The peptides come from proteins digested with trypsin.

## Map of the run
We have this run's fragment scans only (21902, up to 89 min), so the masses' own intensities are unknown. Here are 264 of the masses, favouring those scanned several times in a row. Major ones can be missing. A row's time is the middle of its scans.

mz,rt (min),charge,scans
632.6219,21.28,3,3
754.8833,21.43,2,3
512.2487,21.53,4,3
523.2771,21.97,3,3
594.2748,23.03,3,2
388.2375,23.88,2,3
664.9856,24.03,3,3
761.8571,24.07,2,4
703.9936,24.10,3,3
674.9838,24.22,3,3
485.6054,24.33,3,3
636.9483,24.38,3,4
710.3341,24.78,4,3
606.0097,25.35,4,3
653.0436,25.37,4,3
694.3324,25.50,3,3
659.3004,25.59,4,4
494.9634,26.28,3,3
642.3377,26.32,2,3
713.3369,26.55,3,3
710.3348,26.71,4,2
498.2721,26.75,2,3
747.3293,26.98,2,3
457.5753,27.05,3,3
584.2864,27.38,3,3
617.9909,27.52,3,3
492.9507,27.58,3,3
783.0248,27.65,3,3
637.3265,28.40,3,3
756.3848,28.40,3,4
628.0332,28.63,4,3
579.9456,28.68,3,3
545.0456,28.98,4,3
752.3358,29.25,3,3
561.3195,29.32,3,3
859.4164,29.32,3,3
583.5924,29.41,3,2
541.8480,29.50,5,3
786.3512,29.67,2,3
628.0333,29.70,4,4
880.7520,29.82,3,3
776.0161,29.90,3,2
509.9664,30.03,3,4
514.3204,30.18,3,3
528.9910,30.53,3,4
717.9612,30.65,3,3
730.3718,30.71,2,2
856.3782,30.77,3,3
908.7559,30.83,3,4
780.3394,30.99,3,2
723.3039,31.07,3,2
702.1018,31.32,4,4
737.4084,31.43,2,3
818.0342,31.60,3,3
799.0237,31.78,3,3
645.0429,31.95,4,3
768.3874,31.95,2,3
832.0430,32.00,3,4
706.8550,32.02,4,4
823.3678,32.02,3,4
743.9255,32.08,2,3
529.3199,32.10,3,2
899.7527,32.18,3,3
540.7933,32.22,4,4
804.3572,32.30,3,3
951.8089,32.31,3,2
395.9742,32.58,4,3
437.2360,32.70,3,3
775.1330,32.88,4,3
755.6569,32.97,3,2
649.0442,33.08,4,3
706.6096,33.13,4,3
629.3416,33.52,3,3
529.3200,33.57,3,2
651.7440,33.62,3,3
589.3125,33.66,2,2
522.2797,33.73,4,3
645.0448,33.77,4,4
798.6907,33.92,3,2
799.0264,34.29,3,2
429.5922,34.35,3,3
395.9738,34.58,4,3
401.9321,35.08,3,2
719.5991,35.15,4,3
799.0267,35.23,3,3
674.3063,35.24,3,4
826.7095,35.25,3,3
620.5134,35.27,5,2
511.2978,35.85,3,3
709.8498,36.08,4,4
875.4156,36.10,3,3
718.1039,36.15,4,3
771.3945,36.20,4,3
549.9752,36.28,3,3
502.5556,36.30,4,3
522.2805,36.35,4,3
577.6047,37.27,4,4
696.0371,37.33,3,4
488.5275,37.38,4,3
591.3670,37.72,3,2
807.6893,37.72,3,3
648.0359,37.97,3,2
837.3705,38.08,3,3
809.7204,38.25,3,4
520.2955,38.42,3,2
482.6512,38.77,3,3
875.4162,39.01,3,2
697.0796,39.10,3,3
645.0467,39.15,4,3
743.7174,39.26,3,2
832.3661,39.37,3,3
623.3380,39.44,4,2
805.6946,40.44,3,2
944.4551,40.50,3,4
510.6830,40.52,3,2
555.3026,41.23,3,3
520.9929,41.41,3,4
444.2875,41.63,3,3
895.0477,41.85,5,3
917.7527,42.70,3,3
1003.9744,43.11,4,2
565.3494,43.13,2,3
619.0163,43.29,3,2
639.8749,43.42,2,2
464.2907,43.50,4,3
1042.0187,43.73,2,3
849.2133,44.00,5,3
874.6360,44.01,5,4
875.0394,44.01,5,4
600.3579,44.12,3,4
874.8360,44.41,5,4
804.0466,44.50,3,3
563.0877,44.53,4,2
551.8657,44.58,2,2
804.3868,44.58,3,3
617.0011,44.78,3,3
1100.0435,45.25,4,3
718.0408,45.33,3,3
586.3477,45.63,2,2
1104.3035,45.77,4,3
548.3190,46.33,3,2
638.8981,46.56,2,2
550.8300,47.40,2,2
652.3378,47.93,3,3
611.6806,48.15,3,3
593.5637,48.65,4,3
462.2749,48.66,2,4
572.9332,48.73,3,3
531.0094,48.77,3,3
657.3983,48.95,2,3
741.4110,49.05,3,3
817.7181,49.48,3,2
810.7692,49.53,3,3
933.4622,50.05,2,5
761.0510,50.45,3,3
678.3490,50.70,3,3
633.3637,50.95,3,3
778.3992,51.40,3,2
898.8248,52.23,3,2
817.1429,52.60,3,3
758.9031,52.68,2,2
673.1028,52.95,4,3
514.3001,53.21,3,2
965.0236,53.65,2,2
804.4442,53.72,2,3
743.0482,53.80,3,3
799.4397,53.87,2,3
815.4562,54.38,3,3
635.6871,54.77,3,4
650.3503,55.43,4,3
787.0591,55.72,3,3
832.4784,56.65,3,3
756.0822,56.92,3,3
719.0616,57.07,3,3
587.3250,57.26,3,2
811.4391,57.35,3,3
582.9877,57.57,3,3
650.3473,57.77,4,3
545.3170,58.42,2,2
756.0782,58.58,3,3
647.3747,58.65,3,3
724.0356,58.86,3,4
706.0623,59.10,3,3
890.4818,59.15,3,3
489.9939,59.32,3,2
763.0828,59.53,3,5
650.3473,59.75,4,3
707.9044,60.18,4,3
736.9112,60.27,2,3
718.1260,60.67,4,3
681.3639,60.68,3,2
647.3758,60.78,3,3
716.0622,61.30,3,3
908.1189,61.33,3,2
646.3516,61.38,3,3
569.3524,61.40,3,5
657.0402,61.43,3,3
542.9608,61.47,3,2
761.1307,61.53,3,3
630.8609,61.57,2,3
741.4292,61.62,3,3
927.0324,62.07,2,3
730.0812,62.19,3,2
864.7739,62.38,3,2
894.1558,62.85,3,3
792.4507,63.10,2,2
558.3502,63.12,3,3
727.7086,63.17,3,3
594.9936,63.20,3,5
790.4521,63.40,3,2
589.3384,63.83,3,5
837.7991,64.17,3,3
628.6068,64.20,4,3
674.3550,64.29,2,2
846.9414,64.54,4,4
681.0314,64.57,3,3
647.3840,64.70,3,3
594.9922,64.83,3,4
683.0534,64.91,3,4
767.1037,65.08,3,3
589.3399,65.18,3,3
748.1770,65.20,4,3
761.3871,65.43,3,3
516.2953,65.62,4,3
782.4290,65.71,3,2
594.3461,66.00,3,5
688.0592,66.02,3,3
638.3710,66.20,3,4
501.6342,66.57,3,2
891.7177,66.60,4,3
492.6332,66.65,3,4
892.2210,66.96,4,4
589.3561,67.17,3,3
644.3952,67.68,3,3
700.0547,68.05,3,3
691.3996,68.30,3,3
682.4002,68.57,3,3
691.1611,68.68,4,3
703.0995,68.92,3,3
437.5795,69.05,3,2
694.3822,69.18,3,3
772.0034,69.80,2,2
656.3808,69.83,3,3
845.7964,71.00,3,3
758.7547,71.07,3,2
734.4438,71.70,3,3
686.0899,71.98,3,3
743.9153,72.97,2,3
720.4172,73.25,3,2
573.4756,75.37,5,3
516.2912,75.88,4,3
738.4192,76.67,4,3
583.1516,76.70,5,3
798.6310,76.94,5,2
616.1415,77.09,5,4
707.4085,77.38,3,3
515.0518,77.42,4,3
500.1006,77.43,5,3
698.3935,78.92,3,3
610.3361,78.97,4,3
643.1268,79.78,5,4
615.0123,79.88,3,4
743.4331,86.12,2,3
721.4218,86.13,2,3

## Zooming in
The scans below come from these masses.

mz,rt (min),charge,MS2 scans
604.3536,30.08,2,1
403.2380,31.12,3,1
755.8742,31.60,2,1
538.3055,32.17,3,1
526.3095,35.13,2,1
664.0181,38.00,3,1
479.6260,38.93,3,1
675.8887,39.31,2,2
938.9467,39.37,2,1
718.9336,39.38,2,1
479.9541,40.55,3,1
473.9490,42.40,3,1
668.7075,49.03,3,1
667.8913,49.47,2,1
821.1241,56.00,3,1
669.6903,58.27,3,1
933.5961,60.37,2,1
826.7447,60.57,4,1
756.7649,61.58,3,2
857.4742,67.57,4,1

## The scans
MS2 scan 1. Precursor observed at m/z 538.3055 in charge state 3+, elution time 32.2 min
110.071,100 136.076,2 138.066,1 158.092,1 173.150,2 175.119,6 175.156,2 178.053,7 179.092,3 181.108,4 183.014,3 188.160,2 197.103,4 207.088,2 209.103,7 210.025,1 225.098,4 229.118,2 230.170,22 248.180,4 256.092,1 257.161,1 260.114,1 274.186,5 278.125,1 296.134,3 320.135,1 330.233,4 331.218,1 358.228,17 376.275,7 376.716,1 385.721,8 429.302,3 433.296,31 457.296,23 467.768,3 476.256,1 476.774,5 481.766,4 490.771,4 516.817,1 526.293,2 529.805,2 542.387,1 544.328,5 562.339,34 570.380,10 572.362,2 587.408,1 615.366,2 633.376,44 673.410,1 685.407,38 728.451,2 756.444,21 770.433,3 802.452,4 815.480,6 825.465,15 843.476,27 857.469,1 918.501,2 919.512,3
Explained peaks:
376.275,y1
433.296,y2
562.339,y3
633.376,y4
770.433,y5
385.721,y5(2+)
857.469,y6
358.228,b1
457.296,b2
570.380,b3
685.407,b4
756.444,b5
843.476,b6
490.771,b7(2+)
526.293,b8(2+)
544.328,y3-18
615.366,y4-18
376.716,y5-18(2+)
825.465,b6-18
481.766,b7-18(2+)
330.233,a1
429.302,a2
542.387,a3
728.451,a5
815.480,a6
181.108,int(HA-28)
197.103,int(SH-28)
207.088,int(SH-18)
209.103,int(HA)
225.098,int(SH)
229.118,int(ID)
278.125,int(ASH-18)
296.134,int(ASH)
110.071,H immonium
230.170,intact tag
Possible identities:
1) (+229.16)-QVIDASHAEGK(+229.16)	secure

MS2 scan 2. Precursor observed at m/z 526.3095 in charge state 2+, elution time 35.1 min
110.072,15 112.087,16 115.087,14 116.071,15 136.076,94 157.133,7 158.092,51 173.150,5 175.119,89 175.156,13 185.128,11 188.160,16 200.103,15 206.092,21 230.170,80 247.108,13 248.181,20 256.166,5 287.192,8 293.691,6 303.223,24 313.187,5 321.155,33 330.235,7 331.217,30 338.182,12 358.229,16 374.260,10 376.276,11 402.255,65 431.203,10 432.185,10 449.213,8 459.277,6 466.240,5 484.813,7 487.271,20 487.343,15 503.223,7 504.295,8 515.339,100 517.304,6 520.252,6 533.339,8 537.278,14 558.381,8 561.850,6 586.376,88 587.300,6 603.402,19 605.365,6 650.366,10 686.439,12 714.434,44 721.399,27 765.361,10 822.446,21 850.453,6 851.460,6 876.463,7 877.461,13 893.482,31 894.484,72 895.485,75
Explained peaks:
175.119,y1
338.182,y2
466.240,y3
537.278,y4
650.366,y5
721.399,y6
331.217,b1
402.255,b2
515.339,b3
586.376,b4
714.434,b5
158.092,y1-17
321.155,y2-17
449.213,y3-17
520.252,y4-17
303.223,a1
374.260,a2
487.343,a3
558.381,a4
686.439,a5
517.304,precursor-18(2+)
157.133,int(AL-28)
185.128,int(AL)
200.103,int(AQ)
256.166,int(ALA)
313.187,int(LAQ)
112.087,R-17 immonium
136.076,Y immonium
230.170,intact tag
Possible identities:
1) (+229.16)-TALAQYR	secure

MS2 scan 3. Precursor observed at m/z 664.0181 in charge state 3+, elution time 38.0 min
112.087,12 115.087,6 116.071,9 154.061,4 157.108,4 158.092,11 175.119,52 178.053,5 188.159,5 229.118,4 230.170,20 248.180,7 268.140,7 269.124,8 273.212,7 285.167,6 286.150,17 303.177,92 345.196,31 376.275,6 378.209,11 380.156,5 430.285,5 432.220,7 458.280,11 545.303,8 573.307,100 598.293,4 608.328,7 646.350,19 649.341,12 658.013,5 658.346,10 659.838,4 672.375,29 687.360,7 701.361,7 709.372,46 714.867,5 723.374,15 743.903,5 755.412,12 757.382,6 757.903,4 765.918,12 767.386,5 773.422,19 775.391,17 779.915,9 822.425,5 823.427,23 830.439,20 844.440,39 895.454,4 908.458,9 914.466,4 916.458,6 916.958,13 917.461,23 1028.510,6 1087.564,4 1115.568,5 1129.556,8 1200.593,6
Explained peaks:
175.119,y1
303.177,y2
432.220,y3
545.303,y4
646.350,y5
775.391,y6
659.838,y11(2+)
709.372,y12(2+)
823.427,y14(2+)
345.196,b1
458.280,b2
573.307,b3
672.375,b4
773.422,b5
608.328,b9(2+)
723.374,b11(2+)
779.915,b12(2+)
844.440,b13(2+)
908.458,b14(2+)
157.108,y1-18
158.092,y1-17
285.167,y2-18
286.150,y2-17
757.382,y6-18
914.466,y7-17
1028.510,y8-17
1129.556,y9-17
1200.593,y10-17
755.412,b5-18
714.867,b11-17(2+)
430.285,a2
658.013,precursor-18(3+)
658.346,precursor-17(3+)
229.118,int(LD)
112.087,R-17 immonium
230.170,intact tag
Possible identities:
1) (+229.16)-DLDVTATNRETLEQR	secure

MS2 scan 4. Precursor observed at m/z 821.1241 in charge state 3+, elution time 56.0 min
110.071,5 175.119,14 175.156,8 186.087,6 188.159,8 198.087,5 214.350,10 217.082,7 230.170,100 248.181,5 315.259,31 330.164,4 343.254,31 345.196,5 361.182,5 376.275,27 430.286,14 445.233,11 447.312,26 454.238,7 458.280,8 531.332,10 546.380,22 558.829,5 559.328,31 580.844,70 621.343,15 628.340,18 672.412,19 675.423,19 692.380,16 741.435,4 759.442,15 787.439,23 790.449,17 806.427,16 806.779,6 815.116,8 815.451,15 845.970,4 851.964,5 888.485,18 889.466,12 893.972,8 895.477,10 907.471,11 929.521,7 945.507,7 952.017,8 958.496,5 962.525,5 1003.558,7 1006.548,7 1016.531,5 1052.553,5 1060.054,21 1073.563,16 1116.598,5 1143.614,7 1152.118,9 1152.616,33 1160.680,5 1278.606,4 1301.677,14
Explained peaks:
376.275,y1
447.312,y2
546.380,y3
675.423,y4
790.449,y5
1160.680,y8
580.844,y8(2+)
787.439,y12(2+)
851.964,y13(2+)
895.477,y14(2+)
952.017,y15(2+)
1016.531,y16(2+)
1060.054,y17(2+)
343.254,b1
430.286,b2
559.328,b3
672.412,b4
759.442,b5
888.485,b6
945.507,b7
1073.563,b8
1301.677,b10
893.972,b14(2+)
958.496,b15(2+)
929.521,y6-17
741.435,b5-18
315.259,a1
531.332,a3
815.116,precursor-18(3+)
815.451,precursor-17(3+)
186.087,int(GQ)
217.082,int(SE)
330.164,int(SEL)
230.170,intact tag
Possible identities:
1) (+229.16)-ISELSEGQIDTLRDEVAK(+229.16)	secure
Probable co-eluting peptide: (+229.16)-DLYANTVLSGGTTM(+15.99)YPGIADR, 3+, precursor 820.75. Ions: y1 175.119, y3 361.182, b2 458.280, b3 621.343, y6 628.340, b4 692.380, b5 806.427, b6 907.471

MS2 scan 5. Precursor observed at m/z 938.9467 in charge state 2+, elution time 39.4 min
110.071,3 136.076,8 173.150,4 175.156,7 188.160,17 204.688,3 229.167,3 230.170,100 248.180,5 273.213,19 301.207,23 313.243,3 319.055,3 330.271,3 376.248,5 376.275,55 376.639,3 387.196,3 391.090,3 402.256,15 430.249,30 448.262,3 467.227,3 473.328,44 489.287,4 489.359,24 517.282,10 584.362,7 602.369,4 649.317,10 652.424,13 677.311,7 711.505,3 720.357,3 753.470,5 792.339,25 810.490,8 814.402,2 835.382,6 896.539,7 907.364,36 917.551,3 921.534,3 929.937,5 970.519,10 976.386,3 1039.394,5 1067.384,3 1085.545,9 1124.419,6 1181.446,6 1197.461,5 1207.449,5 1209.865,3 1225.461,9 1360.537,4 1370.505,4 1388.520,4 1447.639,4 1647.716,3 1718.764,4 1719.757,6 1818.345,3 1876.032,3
Explained peaks:
376.275,y1
489.359,y2
652.424,y3
753.470,y4
810.490,y5
970.519,y6
1085.545,y7
1447.639,y10
301.207,b1
430.249,b2
517.282,b3
677.311,b4
792.339,b5
907.364,b6
1067.384,b7
1124.419,b8
1225.461,b9
1388.520,b10
1207.449,b9-18
1370.505,b10-18
273.213,a1
402.256,a2
489.287,a3
649.317,a4
1039.394,a7
1360.537,a10
929.937,precursor-18(2+)
391.090,int(C(+57.02)DD)
136.076,Y immonium
230.170,intact tag
Possible identities:
1) (+229.16)-AESC(+57.02)DDC(+57.02)GTYLK(+229.16)	secure

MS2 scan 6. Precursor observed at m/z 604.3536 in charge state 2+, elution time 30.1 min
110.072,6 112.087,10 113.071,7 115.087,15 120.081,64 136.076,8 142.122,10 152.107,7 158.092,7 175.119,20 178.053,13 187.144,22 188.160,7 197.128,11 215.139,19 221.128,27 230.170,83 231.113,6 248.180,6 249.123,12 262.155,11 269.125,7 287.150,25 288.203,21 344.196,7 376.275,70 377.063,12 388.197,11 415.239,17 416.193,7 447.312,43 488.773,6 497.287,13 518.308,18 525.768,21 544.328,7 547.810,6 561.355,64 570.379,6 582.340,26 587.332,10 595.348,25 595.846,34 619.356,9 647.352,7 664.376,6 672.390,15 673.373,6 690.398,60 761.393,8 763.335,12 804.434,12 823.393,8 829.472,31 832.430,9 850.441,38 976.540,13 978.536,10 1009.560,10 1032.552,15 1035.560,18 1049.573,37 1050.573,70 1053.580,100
Explained peaks:
376.275,y1
447.312,y2
561.355,y3
690.398,y4
497.287,y6(2+)
547.810,y7(2+)
215.139,b2
518.308,b4
647.352,b5
761.393,b6
832.430,b7
544.328,y3-17
672.390,y4-18
673.373,y4-17
829.472,y5-17
415.239,y5-17(2+)
976.540,y6-17
488.773,y6-17(2+)
197.128,b2-18
344.196,b3-18
187.144,a2
619.356,a5
804.434,a7
595.348,precursor-18(2+)
221.128,int(TF-28)
231.113,int(TF-18)
249.123,int(TF)
112.087,R-17 immonium
120.081,F immonium
230.170,intact tag
595.846,precursor-18(2+) M+1
Possible identities:
1) LTFRENAK(+229.16)	secure

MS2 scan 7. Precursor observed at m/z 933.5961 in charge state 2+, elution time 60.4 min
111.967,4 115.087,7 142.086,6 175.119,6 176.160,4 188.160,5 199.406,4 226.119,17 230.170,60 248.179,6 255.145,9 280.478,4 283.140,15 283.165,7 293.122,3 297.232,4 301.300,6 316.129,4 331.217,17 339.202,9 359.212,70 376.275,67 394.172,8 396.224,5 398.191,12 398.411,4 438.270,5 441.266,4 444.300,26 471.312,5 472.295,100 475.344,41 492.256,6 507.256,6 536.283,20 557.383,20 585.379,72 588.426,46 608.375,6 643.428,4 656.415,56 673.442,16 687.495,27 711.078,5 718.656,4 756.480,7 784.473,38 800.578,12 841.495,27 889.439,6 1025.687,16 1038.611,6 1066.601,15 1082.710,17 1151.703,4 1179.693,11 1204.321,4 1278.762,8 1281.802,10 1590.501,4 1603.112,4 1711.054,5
Explained peaks:
376.275,y1
475.344,y2
588.426,y3
687.495,y4
800.578,y5
1025.687,y7
1082.710,y8
1281.802,y10
359.212,b1
472.295,b2
585.379,b3
656.415,b4
784.473,b5
841.495,b6
1066.601,b8
1179.693,b9
1278.762,b10
331.217,a1
444.300,a2
557.383,a3
756.480,a5
1038.611,a8
226.119,int(PQ)
283.140,int(QGP)
339.202,int(PQI)
396.224,int(GPQI)
438.270,int(PQIV)
230.170,intact tag
Possible identities:
1) (+229.16)-ELIAQGPQIVLVK(+229.16)	secure

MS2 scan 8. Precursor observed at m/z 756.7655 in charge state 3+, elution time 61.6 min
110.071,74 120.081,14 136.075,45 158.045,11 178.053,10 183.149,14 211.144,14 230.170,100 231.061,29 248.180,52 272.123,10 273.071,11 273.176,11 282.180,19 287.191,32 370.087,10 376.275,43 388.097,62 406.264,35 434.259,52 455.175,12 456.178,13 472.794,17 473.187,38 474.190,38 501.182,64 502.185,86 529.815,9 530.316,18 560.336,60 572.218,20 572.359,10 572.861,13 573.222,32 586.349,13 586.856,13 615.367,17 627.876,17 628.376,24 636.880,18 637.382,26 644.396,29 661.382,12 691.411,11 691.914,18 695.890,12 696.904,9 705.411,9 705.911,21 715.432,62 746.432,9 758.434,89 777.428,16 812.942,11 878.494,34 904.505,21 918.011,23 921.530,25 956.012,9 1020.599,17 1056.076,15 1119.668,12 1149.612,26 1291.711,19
Explained peaks:
376.275,y1
921.530,y7
1020.599,y8
1119.668,y9
560.336,y9(2+)
1291.711,y11
695.890,y12(2+)
777.428,y13(2+)
812.942,y14(2+)
918.011,y16(2+)
287.191,b1
434.259,b2
644.396,b4
715.432,b5
878.494,b6
1149.612,b9
746.432,y5-17
904.505,y7-17
406.264,a2
272.123,int(VGD)
282.180,int(PLA)
120.081,F immonium
136.075,Y immonium
230.170,intact tag
Possible identities:
1) (+229.16)-GFPLAYVGDVVGTGSSRK(+229.16)	secure

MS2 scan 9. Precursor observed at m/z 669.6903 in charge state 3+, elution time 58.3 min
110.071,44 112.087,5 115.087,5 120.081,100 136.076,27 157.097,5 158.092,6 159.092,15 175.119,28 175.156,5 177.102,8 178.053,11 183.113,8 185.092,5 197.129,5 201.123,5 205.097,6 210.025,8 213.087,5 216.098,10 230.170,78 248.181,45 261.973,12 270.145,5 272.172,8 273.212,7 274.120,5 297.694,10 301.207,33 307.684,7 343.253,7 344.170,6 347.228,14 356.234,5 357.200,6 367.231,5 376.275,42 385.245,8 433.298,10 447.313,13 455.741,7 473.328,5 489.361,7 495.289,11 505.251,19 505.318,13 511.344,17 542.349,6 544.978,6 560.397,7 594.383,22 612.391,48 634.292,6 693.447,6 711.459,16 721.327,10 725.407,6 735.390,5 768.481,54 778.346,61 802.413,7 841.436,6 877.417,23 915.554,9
Explained peaks:
175.119,y1
505.251,y4
634.292,y5
721.327,y6
778.346,y7
877.417,y8
301.207,b1
511.344,b3
612.391,b4
711.459,b5
768.481,b6
915.554,b7
158.092,y1-17
344.170,y2-17
594.383,b4-18
693.447,b5-18
273.212,a1
157.097,int(VG)
177.102,int(GF-28)
183.113,int(TV-18)
201.123,int(TV)
205.097,int(GF)
216.098,int(SQ)
112.087,R-17 immonium
120.081,F immonium
159.092,W immonium
230.170,intact tag
Possible identities:
1) (+229.16)-APLTVGFSQVGSESGWR	secure

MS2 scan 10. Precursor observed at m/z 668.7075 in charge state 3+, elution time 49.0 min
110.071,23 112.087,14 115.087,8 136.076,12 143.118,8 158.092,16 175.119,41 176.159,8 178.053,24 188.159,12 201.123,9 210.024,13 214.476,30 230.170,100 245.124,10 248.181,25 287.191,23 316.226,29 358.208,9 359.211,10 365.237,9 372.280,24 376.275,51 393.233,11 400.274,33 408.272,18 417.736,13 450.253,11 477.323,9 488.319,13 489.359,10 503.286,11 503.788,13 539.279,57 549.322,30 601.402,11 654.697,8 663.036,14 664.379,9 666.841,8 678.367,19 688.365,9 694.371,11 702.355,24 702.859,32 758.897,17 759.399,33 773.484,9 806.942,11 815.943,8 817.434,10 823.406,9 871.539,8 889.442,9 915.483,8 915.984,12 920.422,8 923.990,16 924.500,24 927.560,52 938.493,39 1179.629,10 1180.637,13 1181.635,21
Explained peaks:
175.119,y1
488.319,y4
601.402,y5
773.484,y7
927.560,y9
393.233,b1
450.253,b2
549.322,b3
678.367,b4
417.736,b5(2+)
539.279,b7(2+)
666.841,b10(2+)
702.355,b11(2+)
758.897,b12(2+)
158.092,y1-17
245.124,y2-17
358.208,y3-17
817.434,b5-17
365.237,a1
663.036,precursor-17(3+)
112.087,R-17 immonium
136.076,Y immonium
230.170,intact tag
702.859,b11(2+) M+1
Possible identities:
1) (+229.16)-YGVERQDGPTALILSR	secure

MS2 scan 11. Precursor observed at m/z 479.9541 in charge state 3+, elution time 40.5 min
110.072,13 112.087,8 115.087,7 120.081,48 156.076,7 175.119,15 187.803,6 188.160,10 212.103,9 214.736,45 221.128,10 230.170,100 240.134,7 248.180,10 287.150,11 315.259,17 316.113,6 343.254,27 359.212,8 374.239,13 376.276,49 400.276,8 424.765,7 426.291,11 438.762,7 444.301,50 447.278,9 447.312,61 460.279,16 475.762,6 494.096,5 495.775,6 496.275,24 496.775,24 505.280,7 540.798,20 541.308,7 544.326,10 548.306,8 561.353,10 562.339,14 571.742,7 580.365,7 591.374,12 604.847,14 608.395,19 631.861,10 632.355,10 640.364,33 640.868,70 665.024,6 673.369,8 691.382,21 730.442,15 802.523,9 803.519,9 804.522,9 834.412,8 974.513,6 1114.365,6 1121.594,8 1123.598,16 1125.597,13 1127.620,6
Explained peaks:
376.276,y1
447.312,y2
562.339,y3
691.382,y4
548.306,y7(2+)
343.254,b1
444.301,b2
591.374,b3
374.239,b4(2+)
438.762,b5(2+)
496.275,b6(2+)
544.326,y3-18
673.369,y4-18
426.291,b2-18
730.442,b4-17
974.513,b6-17
315.259,a1
316.113,int(EN(+0.98)A)
112.087,R-17 immonium
120.081,F immonium
230.170,intact tag
496.775,b6(2+) M+1
Possible identities:
1) (+229.16)-LTFREN(+0.98)AK(+229.16)	secure

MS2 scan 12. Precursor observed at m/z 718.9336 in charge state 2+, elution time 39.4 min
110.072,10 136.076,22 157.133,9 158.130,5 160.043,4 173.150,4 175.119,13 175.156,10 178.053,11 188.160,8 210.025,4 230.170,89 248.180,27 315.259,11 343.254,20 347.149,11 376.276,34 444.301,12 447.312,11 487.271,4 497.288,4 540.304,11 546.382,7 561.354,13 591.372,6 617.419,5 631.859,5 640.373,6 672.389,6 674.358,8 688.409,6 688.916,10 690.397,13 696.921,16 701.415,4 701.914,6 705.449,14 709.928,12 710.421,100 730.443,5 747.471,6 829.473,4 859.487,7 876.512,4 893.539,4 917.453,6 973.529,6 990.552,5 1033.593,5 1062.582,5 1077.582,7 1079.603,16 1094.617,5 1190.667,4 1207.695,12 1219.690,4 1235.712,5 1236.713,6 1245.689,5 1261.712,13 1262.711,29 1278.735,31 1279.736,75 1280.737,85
Compared with scan 6, this peptide measures about 229.16 Da heavier. Recurring here: that scan's y1, y2, y3, y4 and y6(2+). Moved by the same mass: that scan's b2 to 444.301, b4 to 747.471, b5 to 876.512, b6 to 990.552.
Explained peaks:
376.276,y1
447.312,y2
561.354,y3
690.397,y4
497.288,y6(2+)
1094.617,y7
343.254,b1
444.301,b2
591.372,b3
747.471,b4
876.512,b5
990.552,b6
672.389,y4-18
829.473,y5-17
1077.582,y7-17
730.443,b4-17
859.487,b5-17
973.529,b6-17
487.271,b6-17(2+)
315.259,a1
709.928,precursor-18(2+)
710.421,precursor-17(2+)
230.170,intact tag
Possible identities:
1) (+229.16)-LTFRENAK(+229.16)	secure

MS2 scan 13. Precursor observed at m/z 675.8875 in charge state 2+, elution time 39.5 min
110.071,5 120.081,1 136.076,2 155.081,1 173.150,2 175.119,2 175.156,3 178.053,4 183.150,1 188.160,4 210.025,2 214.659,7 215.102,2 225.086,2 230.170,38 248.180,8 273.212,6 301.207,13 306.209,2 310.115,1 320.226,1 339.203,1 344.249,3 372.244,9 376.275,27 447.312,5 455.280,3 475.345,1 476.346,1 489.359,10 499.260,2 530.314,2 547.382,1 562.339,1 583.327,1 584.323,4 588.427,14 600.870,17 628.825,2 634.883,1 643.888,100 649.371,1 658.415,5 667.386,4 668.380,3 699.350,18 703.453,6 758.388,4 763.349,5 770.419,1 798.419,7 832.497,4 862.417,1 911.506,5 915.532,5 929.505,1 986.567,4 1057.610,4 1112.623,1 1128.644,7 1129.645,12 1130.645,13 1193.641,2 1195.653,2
Explained peaks:
376.275,y1
489.359,y2
588.427,y3
703.453,y4
832.497,y5
301.207,b1
372.244,b2
763.349,b5
862.417,b6
915.532,y6-64
986.567,y7-64
455.280,b3-64
584.323,b4-64
699.350,b5-64
798.419,b6-64
911.506,b7-64
273.212,a1
344.249,a2
643.888,precursor-64(2+)
230.170,intact tag
Possible identities:
1) (+229.16)-AAM(+15.99)EDVLK(+229.16)	secure

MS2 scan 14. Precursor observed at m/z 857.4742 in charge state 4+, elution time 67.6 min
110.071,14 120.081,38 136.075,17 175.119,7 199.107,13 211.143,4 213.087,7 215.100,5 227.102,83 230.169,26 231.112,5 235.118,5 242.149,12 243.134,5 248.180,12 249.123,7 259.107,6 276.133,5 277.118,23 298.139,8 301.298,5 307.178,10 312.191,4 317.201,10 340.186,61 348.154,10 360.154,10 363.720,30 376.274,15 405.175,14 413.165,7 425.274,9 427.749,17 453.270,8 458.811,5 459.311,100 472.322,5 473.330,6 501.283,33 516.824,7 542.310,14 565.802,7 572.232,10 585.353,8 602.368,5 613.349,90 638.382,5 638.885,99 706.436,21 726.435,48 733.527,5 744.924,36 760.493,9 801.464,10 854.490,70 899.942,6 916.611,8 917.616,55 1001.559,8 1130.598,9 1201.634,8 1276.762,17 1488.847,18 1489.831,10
Explained peaks:
376.274,y1
733.527,y2
917.616,y4
459.311,y4(2+)
516.824,y5(2+)
1276.762,y7
638.885,y7(2+)
1488.847,y9
744.924,y9(2+)
801.464,y10(2+)
317.201,b1
542.310,b4
613.349,b5
726.435,b6
854.490,b7
1001.559,b8
1130.598,b9
1201.634,b10
585.353,a5
199.107,int(PE-28)
211.143,int(IP)
213.087,int(PD)
215.100,int(VD)
227.102,int(PE)
242.149,int(IQ)
243.134,int(EI)
249.123,int(FE-28)
259.107,int(FE-18)
276.133,int(QF)
277.118,int(FE)
298.139,int(APE)
340.186,int(PEI)
348.154,int(FEA)
360.154,int(DPF)
405.175,int(QFE)
413.165,int(DAPE)
453.270,int(PEII)
572.232,int(PDPFD)
120.081,F immonium
230.169,intact tag
Possible identities:
1) (+229.16)-SPAGAIQFEAVDAPEIIPDPFDPSK(+229.16)K(+229.16)	secure

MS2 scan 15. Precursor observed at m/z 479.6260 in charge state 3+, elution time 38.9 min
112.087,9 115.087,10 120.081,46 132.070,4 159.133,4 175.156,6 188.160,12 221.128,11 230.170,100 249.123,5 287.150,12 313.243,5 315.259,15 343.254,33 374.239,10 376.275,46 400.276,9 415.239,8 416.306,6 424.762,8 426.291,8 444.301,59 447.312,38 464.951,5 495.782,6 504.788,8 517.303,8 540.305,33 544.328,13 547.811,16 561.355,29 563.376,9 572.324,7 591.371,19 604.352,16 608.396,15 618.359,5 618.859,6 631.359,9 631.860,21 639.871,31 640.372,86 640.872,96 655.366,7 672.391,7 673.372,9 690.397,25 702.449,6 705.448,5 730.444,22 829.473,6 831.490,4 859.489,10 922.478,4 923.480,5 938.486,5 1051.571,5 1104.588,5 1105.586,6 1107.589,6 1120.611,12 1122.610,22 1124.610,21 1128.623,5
Same neutral mass as scan 12, in a different charge state and at about the same time. The peaks in common include scan 12's b1, b2, b3, y1, y2, y3 and y4.
Explained peaks:
376.275,y1
447.312,y2
561.355,y3
690.397,y4
547.811,y7(2+)
343.254,b1
444.301,b2
591.371,b3
374.239,b4(2+)
495.782,b6(2+)
544.328,y3-17
672.391,y4-18
673.372,y4-17
829.473,y5-17
415.239,y5-17(2+)
426.291,b2-18
730.444,b4-17
859.489,b5-17
315.259,a1
416.306,a2
563.376,a3
112.087,R-17 immonium
120.081,F immonium
230.170,intact tag
Possible identities:
1) (+229.16)-LTFRENAK(+229.16)	secure

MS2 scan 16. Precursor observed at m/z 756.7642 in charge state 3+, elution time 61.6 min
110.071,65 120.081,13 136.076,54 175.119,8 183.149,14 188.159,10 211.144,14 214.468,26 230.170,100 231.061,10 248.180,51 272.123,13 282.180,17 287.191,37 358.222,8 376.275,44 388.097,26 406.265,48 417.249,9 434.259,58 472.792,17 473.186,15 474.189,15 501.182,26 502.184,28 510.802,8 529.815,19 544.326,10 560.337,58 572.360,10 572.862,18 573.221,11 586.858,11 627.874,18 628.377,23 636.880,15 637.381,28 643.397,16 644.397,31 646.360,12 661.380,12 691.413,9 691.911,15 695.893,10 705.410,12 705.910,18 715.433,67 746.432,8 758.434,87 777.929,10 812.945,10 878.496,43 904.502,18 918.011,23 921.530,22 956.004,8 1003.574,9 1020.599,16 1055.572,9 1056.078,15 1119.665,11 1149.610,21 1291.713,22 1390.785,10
The same precursor as scan 8 and at about the same time. Shared peaks include scan 8's y7, y8, y9, y9(2+), y11, y12(2+), y14(2+) and y16(2+).
Explained peaks:
376.275,y1
921.530,y7
1020.599,y8
510.802,y8(2+)
1119.665,y9
560.337,y9(2+)
1291.713,y11
646.360,y11(2+)
1390.785,y12
695.893,y12(2+)
812.945,y14(2+)
918.011,y16(2+)
287.191,b1
434.259,b2
644.397,b4
715.433,b5
878.496,b6
1149.610,b9
746.432,y5-17
904.502,y7-17
1003.574,y8-17
406.265,a2
183.149,int(PL-28)
211.144,int(PL)
272.123,int(VGD)
282.180,int(PLA)
120.081,F immonium
136.076,Y immonium
230.170,intact tag
Possible identities:
1) (+229.16)-GFPLAYVGDVVGTGSSRK(+229.16)	secure

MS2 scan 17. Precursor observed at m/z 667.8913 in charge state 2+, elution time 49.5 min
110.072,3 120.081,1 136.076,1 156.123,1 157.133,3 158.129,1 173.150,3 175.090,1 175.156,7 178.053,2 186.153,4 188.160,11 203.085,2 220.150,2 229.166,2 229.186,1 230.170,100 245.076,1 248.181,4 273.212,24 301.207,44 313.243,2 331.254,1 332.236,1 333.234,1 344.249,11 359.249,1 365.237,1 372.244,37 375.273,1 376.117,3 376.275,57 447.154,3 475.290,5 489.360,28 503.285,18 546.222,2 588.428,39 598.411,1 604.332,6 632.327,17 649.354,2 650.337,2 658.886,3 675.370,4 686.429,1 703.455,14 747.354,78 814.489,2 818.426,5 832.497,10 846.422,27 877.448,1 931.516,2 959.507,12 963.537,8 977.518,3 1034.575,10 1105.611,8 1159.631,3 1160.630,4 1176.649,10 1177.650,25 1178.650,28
Against scan 13, this peptide measures about 15.99 Da lighter. Recurring here: that scan's b1, b2, y1, y2, y3, y4 and y5. Shifted by that mass: that scan's b5 to 747.354, b6 to 846.422.
Explained peaks:
376.275,y1
489.360,y2
588.428,y3
703.455,y4
832.497,y5
963.537,y6
1034.575,y7
301.207,b1
372.244,b2
503.285,b3
632.327,b4
747.354,b5
846.422,b6
959.507,b7
359.249,y1-17
686.429,y4-17
814.489,y5-18
273.212,a1
344.249,a2
475.290,a3
604.332,a4
818.426,a6
931.516,a7
658.886,precursor-18(2+)
175.090,int(AM-28)
203.085,int(AM)
245.076,int(ED)
376.117,int(MED)
447.154,int(AMED)
230.170,intact tag
Possible identities:
1) (+229.16)-AAMEDVLK(+229.16)	secure

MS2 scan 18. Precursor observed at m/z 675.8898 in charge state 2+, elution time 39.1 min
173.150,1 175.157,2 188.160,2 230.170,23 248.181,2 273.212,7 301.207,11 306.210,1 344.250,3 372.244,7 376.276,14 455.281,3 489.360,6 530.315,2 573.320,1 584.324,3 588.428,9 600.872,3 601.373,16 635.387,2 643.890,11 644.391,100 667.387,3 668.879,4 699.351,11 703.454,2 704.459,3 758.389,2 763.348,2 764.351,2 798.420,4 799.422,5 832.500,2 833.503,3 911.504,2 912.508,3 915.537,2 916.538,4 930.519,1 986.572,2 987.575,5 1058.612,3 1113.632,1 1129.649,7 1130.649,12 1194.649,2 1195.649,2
The same precursor as scan 13 and at about the same time. Shared peaks include that scan's b1, b2, b5, y1, y2, y3, y4 and y5.
Explained peaks:
376.276,y1
489.360,y2
588.428,y3
703.454,y4
832.500,y5
301.207,b1
372.244,b2
763.348,b5
915.537,y6-64
986.572,y7-64
455.281,b3-64
584.324,b4-64
699.351,b5-64
798.420,b6-64
911.504,b7-64
273.212,a1
344.250,a2
643.890,precursor-64(2+)
230.170,intact tag
Possible identities:
1) (+229.16)-AAM(+15.99)EDVLK(+229.16)	secure

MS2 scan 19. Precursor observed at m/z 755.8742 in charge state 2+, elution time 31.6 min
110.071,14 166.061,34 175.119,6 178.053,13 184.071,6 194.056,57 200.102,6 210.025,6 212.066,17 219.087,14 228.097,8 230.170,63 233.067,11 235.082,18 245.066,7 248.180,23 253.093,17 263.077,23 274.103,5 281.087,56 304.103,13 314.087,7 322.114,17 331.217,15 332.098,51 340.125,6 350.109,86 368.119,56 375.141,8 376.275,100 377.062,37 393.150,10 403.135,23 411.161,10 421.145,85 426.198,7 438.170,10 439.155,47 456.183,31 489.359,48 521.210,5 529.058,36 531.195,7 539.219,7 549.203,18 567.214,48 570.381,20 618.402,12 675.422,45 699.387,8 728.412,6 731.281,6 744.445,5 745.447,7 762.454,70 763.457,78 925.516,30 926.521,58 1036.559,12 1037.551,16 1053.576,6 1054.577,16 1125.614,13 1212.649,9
Explained peaks: no ion series assigned
Possible identities: no reliable match

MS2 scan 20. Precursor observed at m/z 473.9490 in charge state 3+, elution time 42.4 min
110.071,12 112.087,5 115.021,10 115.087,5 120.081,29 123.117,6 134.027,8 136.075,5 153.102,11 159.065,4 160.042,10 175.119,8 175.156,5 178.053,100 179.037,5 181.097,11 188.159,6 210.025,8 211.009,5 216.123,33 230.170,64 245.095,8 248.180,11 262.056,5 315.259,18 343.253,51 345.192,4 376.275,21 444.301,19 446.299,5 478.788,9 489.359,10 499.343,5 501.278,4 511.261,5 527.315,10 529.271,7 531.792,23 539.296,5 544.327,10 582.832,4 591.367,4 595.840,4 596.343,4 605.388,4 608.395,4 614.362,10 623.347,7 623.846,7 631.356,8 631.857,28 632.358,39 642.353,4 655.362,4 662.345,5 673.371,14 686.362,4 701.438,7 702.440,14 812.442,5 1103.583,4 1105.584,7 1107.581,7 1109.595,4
Relative to scan 12, the neutral mass is about 17.03 Da lighter. Recurring here: scan 12's b1, b2, b3 and y1. Moved by the same mass: that scan's y3 to 544.327, y4 to 673.371.
Explained peaks:
376.275,y1
544.327,y3
673.371,y4
539.296,y7(2+)
343.253,b1
444.301,b2
591.367,b3
655.362,y4-18
812.442,y5-17
315.259,a1
112.087,R-17 immonium
120.081,F immonium
230.170,intact tag
Possible identities:
1) (+229.16)-LTFREN(-17.03)AK(+229.16)	favoured

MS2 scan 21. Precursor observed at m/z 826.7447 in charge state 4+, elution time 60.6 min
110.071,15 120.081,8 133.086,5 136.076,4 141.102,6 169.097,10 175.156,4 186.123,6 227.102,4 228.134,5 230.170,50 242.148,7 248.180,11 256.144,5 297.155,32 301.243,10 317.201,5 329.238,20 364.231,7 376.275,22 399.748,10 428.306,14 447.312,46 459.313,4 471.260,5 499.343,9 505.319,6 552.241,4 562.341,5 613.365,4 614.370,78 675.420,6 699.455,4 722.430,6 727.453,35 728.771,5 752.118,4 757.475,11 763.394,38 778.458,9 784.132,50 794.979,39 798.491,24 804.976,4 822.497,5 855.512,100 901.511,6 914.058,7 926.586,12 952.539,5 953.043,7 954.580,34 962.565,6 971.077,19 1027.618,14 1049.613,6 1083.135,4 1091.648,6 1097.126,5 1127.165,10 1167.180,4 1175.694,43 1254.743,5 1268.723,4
Explained peaks:
376.275,y1
447.312,y2
562.341,y3
675.420,y4
901.511,y6
757.475,y9(2+)
505.319,y9(3+)
914.058,y12(2+)
971.077,y13(2+)
1027.618,y14(2+)
1091.648,y15(2+)
1127.165,y16(2+)
1175.694,y17(2+)
784.132,y17(3+)
329.238,b1
428.306,b2
499.343,b3
614.370,b4
727.453,b5
798.491,b6
855.512,b7
954.580,b8
962.565,y13-17(2+)
1083.135,y15-17(2+)
1167.180,y17-17(2+)
301.243,a1
699.455,a5
926.586,a8
141.102,int(PA-28)
169.097,int(PA)
227.102,int(PE)
228.134,int(IN)
242.148,int(QI)
297.155,int(PAQ)
230.170,intact tag
Possible identities:
1) (+229.16)-VVADIAGVPAQINIAEVRK(+229.16)PELDAK(+229.16)	secure

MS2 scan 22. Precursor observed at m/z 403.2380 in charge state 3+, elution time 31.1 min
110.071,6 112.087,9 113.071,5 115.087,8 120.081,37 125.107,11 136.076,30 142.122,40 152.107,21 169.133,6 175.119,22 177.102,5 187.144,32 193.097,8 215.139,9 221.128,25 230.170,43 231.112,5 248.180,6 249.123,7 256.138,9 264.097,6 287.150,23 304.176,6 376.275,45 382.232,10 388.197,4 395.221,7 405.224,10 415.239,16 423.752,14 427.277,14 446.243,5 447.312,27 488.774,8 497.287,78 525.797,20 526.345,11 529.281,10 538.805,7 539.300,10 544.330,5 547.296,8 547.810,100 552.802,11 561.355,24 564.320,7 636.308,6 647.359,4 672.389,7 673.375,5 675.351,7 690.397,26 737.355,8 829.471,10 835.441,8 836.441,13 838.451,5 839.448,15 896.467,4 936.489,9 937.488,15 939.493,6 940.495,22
Same neutral mass as scan 6, at another charge. The peaks in common include that scan's b2, y1, y2, y3, y4, y6(2+) and y7(2+).
Explained peaks:
376.275,y1
447.312,y2
561.355,y3
690.397,y4
423.752,y5(2+)
497.287,y6(2+)
547.810,y7(2+)
215.139,b2
544.330,y3-17
672.389,y4-18
673.375,y4-17
829.471,y5-17
415.239,y5-17(2+)
488.774,y6-17(2+)
538.805,y7-18(2+)
539.300,y7-17(2+)
187.144,a2
221.128,int(TF-28)
231.112,int(TF-18)
249.123,int(TF)
304.176,int(FR)
405.224,int(TFR)
112.087,R-17 immonium
120.081,F immonium
230.170,intact tag
Possible identities:
1) LTFRENAK(+229.16)	secure

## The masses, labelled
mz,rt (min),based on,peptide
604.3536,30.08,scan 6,LTFRENAK(+229.16)
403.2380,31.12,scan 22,LTFRENAK(+229.16)
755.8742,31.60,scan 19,unlabelled
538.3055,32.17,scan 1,(+229.16)-QVIDASHAEGK(+229.16)
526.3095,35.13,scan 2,(+229.16)-TALAQYR
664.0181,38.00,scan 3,(+229.16)-DLDVTATNRETLEQR
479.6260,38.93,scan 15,(+229.16)-LTFRENAK(+229.16)
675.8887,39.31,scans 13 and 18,(+229.16)-AAM(+15.99)EDVLK(+229.16)
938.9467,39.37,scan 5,(+229.16)-AESC(+57.02)DDC(+57.02)GTYLK(+229.16)
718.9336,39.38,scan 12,(+229.16)-LTFRENAK(+229.16)
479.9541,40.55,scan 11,(+229.16)-LTFREN(+0.98)AK(+229.16)
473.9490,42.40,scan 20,(+229.16)-LTFREN(-17.03)AK(+229.16) (uncertain)
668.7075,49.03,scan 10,(+229.16)-YGVERQDGPTALILSR
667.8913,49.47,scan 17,(+229.16)-AAMEDVLK(+229.16)
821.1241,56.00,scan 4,(+229.16)-ISELSEGQIDTLRDEVAK(+229.16)
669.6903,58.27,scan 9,(+229.16)-APLTVGFSQVGSESGWR
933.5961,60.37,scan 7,(+229.16)-ELIAQGPQIVLVK(+229.16)
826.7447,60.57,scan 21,(+229.16)-VVADIAGVPAQINIAEVRK(+229.16)PELDAK(+229.16)
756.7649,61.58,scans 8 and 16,(+229.16)-GFPLAYVGDVVGTGSSRK(+229.16)
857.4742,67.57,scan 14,(+229.16)-SPAGAIQFEAVDAPEIIPDPFDPSK(+229.16)K(+229.16)